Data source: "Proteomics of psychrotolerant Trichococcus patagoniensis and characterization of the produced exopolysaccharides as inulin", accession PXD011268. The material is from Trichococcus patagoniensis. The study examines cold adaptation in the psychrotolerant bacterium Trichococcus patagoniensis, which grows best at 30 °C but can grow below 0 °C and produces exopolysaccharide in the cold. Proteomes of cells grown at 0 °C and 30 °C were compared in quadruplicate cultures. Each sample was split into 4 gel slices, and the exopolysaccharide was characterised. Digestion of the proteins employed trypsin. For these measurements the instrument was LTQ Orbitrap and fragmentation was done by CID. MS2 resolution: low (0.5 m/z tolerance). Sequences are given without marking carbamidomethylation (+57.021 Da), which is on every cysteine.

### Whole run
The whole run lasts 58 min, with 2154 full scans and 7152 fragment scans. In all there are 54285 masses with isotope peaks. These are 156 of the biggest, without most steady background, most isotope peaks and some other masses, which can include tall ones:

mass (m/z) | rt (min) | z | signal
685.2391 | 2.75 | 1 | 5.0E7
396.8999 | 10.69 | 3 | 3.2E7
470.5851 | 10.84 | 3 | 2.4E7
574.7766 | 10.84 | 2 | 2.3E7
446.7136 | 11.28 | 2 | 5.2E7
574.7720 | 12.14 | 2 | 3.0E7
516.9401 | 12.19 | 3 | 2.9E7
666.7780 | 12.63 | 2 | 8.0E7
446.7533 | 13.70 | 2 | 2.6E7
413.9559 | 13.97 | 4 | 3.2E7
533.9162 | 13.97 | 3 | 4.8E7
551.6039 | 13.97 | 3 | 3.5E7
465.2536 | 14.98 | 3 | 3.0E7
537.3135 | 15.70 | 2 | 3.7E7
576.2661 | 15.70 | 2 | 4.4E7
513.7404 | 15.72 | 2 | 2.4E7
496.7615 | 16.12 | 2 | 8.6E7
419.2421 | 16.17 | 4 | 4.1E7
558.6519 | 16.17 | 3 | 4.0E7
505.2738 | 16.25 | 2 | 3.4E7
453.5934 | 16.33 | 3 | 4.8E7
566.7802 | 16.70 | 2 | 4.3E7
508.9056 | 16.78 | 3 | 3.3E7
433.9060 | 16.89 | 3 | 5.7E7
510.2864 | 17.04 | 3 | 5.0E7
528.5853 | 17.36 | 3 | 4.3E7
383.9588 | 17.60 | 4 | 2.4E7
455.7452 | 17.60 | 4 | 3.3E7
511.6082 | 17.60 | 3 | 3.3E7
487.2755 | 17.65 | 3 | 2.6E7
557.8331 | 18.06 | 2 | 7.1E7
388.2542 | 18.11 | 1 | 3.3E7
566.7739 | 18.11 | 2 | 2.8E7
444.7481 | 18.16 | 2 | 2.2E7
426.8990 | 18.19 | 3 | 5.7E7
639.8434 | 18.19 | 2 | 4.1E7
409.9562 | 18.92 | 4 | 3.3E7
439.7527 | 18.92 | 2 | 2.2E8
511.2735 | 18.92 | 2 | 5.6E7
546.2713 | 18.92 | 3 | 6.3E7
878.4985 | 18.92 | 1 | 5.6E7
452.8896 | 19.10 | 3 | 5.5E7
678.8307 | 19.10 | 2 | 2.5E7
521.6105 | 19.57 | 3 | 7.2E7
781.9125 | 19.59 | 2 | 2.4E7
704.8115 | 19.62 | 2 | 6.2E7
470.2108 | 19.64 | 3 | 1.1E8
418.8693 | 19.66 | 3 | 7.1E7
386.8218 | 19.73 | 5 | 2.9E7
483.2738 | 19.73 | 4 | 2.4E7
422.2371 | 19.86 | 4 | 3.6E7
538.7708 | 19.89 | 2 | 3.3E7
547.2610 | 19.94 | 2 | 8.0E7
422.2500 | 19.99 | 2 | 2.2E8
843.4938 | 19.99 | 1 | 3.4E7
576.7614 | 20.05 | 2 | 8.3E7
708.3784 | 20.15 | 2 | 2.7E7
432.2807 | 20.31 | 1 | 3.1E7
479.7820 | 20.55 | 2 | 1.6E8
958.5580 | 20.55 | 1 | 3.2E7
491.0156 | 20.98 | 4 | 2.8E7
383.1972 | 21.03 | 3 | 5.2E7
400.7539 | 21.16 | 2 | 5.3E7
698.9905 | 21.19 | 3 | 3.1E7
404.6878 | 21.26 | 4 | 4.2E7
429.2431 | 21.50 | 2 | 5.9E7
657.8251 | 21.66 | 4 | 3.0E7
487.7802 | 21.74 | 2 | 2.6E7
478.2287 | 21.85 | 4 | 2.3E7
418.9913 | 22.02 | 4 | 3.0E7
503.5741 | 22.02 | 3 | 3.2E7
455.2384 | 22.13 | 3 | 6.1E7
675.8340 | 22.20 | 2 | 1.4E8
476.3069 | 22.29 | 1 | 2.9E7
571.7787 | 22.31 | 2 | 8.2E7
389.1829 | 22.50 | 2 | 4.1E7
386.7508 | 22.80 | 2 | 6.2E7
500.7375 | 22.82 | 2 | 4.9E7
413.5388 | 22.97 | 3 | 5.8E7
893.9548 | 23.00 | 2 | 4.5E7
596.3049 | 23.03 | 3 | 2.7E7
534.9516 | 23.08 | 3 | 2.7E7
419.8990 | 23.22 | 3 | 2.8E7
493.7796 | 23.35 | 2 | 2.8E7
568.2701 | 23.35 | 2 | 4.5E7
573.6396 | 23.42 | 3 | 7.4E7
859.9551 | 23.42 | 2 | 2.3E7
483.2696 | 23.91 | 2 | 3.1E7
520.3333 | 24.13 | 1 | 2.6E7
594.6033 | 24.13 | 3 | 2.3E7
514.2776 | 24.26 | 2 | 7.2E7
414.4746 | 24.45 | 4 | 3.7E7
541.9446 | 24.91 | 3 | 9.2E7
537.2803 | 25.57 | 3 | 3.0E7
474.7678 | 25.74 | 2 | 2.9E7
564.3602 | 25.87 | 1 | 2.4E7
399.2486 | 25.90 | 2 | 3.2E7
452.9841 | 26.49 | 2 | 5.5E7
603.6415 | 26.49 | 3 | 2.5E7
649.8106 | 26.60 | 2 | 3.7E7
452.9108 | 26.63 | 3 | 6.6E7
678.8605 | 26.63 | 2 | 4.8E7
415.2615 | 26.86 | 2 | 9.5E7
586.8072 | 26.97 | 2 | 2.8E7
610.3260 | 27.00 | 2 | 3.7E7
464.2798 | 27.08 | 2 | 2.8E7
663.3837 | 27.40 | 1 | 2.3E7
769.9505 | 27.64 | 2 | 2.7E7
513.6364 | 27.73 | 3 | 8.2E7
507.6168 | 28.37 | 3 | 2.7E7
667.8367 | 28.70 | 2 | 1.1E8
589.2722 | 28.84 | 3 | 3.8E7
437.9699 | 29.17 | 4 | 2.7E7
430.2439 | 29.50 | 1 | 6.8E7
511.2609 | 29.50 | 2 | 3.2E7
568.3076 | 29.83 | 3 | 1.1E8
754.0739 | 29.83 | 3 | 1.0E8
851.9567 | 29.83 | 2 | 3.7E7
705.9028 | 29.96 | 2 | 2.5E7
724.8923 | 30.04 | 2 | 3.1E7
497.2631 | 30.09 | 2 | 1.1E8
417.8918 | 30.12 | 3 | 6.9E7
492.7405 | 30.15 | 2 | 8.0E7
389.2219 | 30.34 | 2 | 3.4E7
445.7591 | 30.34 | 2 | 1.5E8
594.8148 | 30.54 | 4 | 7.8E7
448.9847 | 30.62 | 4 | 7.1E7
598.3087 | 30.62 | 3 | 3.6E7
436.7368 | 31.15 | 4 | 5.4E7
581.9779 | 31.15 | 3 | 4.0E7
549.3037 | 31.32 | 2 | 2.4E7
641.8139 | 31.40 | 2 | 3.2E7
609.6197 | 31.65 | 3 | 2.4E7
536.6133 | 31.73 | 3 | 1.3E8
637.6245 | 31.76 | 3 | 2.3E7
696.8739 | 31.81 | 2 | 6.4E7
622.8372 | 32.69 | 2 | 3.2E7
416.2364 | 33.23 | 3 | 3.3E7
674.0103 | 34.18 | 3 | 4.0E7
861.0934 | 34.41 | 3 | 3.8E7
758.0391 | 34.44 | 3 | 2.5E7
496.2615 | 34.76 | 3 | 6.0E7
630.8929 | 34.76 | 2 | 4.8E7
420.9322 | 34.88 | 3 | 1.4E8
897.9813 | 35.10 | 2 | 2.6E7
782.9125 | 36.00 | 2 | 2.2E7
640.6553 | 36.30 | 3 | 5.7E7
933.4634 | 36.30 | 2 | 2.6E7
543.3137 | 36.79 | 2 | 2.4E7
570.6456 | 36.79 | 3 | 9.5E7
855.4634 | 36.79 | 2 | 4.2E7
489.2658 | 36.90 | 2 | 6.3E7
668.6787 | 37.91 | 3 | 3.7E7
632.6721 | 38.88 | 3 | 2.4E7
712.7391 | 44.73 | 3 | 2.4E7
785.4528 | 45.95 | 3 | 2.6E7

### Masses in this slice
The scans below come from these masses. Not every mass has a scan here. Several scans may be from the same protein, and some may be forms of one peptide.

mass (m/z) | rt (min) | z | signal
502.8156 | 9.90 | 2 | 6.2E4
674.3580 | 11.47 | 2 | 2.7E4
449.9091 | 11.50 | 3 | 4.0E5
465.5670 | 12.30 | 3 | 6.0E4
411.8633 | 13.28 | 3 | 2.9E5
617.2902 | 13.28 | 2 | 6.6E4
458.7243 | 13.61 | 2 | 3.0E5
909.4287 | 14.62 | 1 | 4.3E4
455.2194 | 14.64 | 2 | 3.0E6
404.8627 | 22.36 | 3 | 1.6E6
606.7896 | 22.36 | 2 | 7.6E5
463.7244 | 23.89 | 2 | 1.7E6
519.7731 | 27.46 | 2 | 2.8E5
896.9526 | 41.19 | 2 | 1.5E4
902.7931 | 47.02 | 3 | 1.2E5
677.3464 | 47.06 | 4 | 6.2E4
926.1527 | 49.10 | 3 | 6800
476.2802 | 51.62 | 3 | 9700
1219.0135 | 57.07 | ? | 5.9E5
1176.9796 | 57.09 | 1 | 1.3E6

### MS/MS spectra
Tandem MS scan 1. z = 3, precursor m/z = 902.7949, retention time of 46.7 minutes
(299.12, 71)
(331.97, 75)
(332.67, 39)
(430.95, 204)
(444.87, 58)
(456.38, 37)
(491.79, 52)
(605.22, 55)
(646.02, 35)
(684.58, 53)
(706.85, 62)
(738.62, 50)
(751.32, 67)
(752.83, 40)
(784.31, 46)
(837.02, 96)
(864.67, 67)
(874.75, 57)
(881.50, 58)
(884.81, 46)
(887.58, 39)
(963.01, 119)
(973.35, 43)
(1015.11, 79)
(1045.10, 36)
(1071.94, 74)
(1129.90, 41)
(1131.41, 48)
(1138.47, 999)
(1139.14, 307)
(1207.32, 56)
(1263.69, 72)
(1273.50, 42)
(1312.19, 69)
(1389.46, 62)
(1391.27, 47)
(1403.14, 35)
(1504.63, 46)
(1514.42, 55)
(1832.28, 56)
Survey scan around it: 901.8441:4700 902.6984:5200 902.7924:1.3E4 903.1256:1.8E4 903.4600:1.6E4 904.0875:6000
Fragment assignments:
ion	m/z
y_21++	1138.47
b_4	430.95
b_3	331.97
b_20-H2O++	1071.94
y_13++	706.85
y_4	444.87
b_16++	881.50
b_21++	1131.41
b_14	1504.63
b_18++	973.35
b_14++	752.83
y_18+++	646.02
Assignment: SPFVPGWDTHGLPIEQALTNTGVNR (confidence 90%)
Protein: Isoleucine--tRNA ligase (ileS, A0A2T5IR36)

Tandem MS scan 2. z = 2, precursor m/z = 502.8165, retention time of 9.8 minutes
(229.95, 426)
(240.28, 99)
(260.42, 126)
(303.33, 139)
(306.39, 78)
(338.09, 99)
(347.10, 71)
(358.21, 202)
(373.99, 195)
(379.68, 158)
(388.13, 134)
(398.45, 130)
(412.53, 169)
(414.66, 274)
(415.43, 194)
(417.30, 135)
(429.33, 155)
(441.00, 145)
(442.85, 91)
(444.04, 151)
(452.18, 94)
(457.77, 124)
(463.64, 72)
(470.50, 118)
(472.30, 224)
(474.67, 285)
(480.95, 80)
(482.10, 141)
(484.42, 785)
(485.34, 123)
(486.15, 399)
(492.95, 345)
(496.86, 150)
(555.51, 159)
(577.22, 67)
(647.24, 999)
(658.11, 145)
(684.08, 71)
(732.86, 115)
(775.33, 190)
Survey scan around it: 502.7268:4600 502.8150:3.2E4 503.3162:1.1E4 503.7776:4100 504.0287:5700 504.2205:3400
Fragment assignments:
ion	m/z
y_5	647.24
b_2	229.95
b_3	358.21
y_6	775.33
y_6++	388.13
y_2	338.09
y_7++	452.18
Assignment: TKKPVIYR (confidence 70%); or another sequence or form (confidence 30%)
Protein: Isoleucine--tRNA ligase (ileS, A0A2T5IR36), if the peptide is right

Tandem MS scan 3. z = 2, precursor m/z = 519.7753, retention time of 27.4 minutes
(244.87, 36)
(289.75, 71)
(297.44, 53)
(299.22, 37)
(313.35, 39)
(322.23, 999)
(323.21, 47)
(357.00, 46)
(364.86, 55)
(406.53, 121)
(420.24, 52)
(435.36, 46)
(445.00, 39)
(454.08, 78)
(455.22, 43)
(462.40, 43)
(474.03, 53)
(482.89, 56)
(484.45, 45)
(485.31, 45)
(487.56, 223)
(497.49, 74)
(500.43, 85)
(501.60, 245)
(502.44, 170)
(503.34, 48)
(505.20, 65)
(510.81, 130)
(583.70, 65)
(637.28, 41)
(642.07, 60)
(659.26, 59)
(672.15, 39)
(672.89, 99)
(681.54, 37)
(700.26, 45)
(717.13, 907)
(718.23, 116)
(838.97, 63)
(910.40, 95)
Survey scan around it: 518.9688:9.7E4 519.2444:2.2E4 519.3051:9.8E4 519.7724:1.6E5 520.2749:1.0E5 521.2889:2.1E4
Fragment assignments:
ion	m/z
y_2	322.23
b_7	717.13
precursor-H2O++	510.81
b_7 isotope	718.23
y_8	910.40
b_7-NH3	700.26
Assignment: KAMSLADFR (confidence 80%); or another sequence or form (confidence 20%)
Protein: Isoleucine--tRNA ligase (ileS, A0A2T5IR36), if the peptide is right

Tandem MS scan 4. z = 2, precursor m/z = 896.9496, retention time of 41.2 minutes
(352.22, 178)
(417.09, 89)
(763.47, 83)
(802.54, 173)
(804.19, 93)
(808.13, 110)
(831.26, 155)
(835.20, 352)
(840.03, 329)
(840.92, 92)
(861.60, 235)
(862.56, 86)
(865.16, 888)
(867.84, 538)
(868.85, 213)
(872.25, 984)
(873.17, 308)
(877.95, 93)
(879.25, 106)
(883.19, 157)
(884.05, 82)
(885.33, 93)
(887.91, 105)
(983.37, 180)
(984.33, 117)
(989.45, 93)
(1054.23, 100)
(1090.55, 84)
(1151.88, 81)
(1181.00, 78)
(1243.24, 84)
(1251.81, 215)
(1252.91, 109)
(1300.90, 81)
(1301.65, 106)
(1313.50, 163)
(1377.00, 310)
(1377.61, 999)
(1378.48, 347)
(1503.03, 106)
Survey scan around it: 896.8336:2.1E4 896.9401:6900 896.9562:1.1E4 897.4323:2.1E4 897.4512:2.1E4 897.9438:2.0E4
Fragment assignments:
ion	m/z
y_13	1377.61
y_13 isotope	1378.48
y_16++	840.03
precursor-H2O++	887.91
b_10	989.45
y_11	1151.88
Assignment: GGPGM(+15.99)PEM(+15.99)LSLSSIISGK (confidence 90%)
Protein: Dihydroxy-acid dehydratase (ilvD, A0A2T5IEG6)

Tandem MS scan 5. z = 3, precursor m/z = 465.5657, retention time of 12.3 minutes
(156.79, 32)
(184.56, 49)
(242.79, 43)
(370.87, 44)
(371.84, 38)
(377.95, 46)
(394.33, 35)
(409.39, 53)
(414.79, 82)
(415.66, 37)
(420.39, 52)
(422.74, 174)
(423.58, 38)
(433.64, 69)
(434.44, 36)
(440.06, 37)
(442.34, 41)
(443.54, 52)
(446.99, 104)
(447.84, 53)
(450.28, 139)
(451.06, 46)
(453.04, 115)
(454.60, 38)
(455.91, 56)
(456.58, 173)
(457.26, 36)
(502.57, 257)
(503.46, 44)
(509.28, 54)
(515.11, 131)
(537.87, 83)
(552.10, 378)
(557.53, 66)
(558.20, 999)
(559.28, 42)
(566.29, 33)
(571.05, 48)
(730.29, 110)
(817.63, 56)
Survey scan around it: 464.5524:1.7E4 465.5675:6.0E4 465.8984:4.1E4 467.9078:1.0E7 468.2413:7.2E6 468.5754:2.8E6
Fragment assignments: -
Assignment: unknown

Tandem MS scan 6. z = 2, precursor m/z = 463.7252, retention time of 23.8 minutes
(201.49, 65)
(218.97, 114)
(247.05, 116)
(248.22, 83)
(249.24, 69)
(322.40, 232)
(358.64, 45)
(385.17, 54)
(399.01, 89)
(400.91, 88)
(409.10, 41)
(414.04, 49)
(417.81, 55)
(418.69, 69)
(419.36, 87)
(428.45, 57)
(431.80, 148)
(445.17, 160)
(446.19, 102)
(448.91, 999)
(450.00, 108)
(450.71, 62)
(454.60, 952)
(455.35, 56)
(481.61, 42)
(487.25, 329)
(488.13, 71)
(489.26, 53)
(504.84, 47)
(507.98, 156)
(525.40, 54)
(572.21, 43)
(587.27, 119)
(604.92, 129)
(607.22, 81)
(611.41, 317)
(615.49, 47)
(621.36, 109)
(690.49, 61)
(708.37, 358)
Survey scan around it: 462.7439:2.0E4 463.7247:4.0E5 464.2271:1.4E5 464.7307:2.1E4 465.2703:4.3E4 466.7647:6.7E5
Fragment assignments:
ion	m/z
precursor-H2O++	454.60
y_6	708.37
y_2	322.40
b_6-H2O	587.27
b_2	218.97
y_5	621.36
y_6-H2O	690.49
y_7++	428.45
Assignment: AM(+15.99)SLADFR (confidence 99%)
Protein: Isoleucine--tRNA ligase (ileS, A0A2T5IR36)

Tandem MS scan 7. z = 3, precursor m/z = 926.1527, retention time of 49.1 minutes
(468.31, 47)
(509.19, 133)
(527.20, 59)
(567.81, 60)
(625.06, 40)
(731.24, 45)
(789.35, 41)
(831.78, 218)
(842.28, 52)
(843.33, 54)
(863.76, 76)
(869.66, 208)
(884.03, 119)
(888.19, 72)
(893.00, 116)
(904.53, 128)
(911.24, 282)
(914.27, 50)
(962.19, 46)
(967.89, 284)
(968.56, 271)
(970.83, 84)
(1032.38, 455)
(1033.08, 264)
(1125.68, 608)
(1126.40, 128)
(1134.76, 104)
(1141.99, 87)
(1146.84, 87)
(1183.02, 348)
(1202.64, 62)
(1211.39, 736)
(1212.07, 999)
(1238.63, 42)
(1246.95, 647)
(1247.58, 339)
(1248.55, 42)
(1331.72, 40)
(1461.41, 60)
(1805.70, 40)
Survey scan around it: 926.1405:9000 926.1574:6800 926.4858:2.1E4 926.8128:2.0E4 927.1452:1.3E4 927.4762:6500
Fragment assignments:
ion	m/z
y_20++	1212.07
y_21++	1246.95
y_18++	1125.68
y_17++	1032.38
y_19++	1183.02
y_10	1247.58
y_16++	967.89
y_15++	911.24
y_21+++	831.78
y_22+++	869.66
b_6-H2O	509.19
y_9	1134.76
y_20-H2O++	1202.64
y_9++	567.81
b_6	527.20
b_8	842.28
y_12++	731.24
y_10 isotope	1248.55
y_19+++	789.35
Assignment: LGIAGDWENPYVTLLPKYEEAEIR (confidence 90%)
Protein: Isoleucine--tRNA ligase (ileS, A0A2T5IR36)

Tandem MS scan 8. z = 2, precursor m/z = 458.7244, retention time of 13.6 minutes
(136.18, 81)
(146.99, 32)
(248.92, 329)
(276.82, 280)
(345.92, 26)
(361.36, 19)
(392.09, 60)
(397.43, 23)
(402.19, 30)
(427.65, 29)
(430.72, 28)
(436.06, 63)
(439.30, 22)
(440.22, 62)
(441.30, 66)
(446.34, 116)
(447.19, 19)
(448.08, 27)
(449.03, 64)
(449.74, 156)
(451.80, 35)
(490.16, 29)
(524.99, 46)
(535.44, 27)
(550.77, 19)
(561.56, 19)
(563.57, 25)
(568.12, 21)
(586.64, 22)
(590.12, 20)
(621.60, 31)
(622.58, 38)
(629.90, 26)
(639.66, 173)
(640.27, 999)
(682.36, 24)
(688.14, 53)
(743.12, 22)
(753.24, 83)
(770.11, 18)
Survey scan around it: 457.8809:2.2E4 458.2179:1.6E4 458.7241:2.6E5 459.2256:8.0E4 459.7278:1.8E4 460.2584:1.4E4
Fragment assignments:
ion	m/z
y_5	640.27
a_2	248.92
b_2	276.82
precursor-H2O++	449.74
y_6	753.24
b_3	392.09
y_1	146.99
Assignment: YIDQYSK (confidence 98%)
Protein: Transcriptional regulatory protein LevR (C8U37_10673, A0A2T5IM89)

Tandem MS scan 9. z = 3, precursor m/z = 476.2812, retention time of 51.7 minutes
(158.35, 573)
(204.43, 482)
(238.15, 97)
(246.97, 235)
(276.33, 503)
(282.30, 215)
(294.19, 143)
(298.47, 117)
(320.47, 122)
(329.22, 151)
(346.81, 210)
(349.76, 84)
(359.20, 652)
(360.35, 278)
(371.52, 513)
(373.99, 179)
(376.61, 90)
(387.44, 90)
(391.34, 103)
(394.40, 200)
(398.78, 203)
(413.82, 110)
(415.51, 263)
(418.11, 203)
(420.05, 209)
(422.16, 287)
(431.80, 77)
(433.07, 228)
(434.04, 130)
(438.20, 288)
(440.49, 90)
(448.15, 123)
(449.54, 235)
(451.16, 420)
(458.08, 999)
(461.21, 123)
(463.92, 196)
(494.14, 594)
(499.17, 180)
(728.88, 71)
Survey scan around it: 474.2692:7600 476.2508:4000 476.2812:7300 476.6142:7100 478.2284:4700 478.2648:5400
Fragment assignments: -
Assignment: no peptide assigned

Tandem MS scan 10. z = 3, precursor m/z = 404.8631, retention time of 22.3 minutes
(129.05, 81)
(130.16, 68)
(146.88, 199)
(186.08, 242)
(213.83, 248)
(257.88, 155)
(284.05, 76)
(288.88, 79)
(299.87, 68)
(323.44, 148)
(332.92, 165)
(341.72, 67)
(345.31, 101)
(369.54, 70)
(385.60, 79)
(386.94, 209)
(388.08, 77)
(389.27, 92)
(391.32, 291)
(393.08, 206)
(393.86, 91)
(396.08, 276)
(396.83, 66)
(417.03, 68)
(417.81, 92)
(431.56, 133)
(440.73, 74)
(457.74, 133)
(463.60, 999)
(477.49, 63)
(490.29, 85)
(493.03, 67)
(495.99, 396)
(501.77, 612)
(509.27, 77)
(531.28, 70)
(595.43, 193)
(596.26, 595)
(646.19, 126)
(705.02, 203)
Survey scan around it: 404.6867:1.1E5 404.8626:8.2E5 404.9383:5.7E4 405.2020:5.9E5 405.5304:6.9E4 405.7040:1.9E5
Fragment assignments:
ion	m/z
b_6-H2O++	396.08
y_3-NH3	386.94
y_1	146.88
y_2	332.92
b_5++	323.44
b_7-H2O++	431.56
b_5	646.19
y_3-NH3 isotope	388.08
y_4++	284.05
b_7++	440.73
y_5++	341.72
Assignment: KLCEDYAWK (confidence 95%)
Protein: Isoleucine--tRNA ligase (ileS, A0A2T5IR36)

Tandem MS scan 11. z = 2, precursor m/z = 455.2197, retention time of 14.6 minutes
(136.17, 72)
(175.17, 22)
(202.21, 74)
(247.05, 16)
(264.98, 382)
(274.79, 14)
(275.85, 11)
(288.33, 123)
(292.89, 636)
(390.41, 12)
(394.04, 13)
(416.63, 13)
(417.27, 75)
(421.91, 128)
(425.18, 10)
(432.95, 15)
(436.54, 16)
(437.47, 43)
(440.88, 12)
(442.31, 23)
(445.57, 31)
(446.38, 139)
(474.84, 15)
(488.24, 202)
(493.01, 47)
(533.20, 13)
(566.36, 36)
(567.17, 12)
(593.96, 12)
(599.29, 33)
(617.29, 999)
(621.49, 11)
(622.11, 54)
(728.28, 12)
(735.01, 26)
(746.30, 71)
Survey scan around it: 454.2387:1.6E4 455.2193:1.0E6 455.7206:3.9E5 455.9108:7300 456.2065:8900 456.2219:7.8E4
Fragment assignments:
ion	m/z
y_5	617.29
b_2	292.89
a_2	264.98
y_4	488.24
precursor-H2O++	446.38
b_3	421.91
y_2	288.33
y_3	417.27
y_6	746.30
b_5	622.11
b_4	493.01
y_5-H2O	599.29
y_1	175.17
Assignment: YEEAEIR (confidence 99%)
Protein: Isoleucine--tRNA ligase (ileS, A0A2T5IR36)

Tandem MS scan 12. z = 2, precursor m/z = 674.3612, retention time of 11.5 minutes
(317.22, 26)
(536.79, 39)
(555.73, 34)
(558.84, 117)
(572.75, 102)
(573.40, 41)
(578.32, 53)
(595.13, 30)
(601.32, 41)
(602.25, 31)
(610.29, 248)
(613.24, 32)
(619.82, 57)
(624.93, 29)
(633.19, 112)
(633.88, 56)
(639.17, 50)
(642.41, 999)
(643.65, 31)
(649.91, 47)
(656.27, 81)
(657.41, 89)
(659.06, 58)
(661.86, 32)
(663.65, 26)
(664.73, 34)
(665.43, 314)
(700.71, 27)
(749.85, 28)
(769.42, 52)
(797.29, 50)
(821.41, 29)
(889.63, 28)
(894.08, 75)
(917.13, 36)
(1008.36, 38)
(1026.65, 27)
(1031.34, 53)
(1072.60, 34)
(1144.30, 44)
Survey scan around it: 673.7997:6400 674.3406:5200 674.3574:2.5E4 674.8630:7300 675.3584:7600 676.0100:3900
Fragment assignments:
ion	m/z
precursor-H2O++	665.43
b_9++	572.75
b_8	1031.34
y_7	797.29
b_9	1144.30
y_9++	536.79
y_9	1072.60
y_3	317.22
Assignment: M(+15.99)KM(+15.99)KETLHLGK (confidence 98%)
Protein: Isoleucine--tRNA ligase (ileS, A0A2T5IR36)

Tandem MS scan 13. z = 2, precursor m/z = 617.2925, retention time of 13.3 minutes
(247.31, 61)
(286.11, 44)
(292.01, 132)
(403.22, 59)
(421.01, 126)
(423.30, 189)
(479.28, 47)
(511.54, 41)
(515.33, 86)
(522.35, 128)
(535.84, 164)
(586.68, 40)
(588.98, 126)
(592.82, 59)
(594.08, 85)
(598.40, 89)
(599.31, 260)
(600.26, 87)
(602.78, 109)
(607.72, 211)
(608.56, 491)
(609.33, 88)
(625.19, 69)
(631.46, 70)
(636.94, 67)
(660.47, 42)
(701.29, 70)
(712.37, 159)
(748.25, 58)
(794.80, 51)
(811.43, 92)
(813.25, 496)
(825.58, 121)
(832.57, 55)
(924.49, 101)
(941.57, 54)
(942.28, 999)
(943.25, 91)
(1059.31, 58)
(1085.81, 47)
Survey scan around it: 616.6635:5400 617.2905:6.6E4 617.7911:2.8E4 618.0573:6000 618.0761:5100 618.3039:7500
Fragment assignments:
ion	m/z
y_8	942.28
y_7	813.25
precursor-H2O++	608.56
y_3	423.30
y_9++	535.84
y_6	712.37
b_2	292.01
b_4	522.35
b_3	421.01
y_8-H2O	924.49
b_7	811.43
y_8 isotope	943.25
y_5	625.19
b_3-H2O	403.22
b_9	1059.31
Assignment: YKETSSDFTR (confidence 99%)
Protein: UvrABC system protein A (uvrA, A0A2T5IMH8)

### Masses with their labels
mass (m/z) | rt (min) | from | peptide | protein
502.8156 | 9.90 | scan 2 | TKKPVIYR (uncertain) | ileS, if the peptide is right
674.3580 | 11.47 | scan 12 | M(+15.99)KM(+15.99)KETLHLGK | ileS
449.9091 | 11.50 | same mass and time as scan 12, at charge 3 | M(+15.99)KM(+15.99)KETLHLGK | ileS
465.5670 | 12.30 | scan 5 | unknown | -
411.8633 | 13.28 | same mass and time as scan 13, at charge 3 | YKETSSDFTR | uvrA
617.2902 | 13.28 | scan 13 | YKETSSDFTR | uvrA
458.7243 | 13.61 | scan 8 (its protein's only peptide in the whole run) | YIDQYSK | Transcriptional regulatory protein LevR (A0A2T5IM89) (rests on one peptide)
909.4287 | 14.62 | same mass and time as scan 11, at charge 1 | YEEAEIR | ileS
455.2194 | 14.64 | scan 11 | YEEAEIR | ileS
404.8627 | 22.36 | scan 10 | KLCEDYAWK | ileS
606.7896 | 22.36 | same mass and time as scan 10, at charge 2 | KLCEDYAWK | ileS
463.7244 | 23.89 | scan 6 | AM(+15.99)SLADFR | ileS
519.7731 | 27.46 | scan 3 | KAMSLADFR (uncertain) | ileS, if the peptide is right
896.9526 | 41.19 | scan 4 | GGPGM(+15.99)PEM(+15.99)LSLSSIISGK | ilvD
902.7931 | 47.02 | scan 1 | SPFVPGWDTHGLPIEQALTNTGVNR | ileS
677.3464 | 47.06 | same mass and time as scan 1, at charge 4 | SPFVPGWDTHGLPIEQALTNTGVNR | ileS
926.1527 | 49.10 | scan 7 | LGIAGDWENPYVTLLPKYEEAEIR | ileS
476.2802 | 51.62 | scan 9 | unknown | -
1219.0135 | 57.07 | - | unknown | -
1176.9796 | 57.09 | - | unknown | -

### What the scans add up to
- Scans 1, 6, 7, 10, 11 and 12: 6 peptides of Isoleucine--tRNA ligase (ileS, A0A2T5IR36). These scans cover residues 1-11, 88-112, 114-130 and 142-165 of its 926 residues. Scans 2 and 3 may belong here too.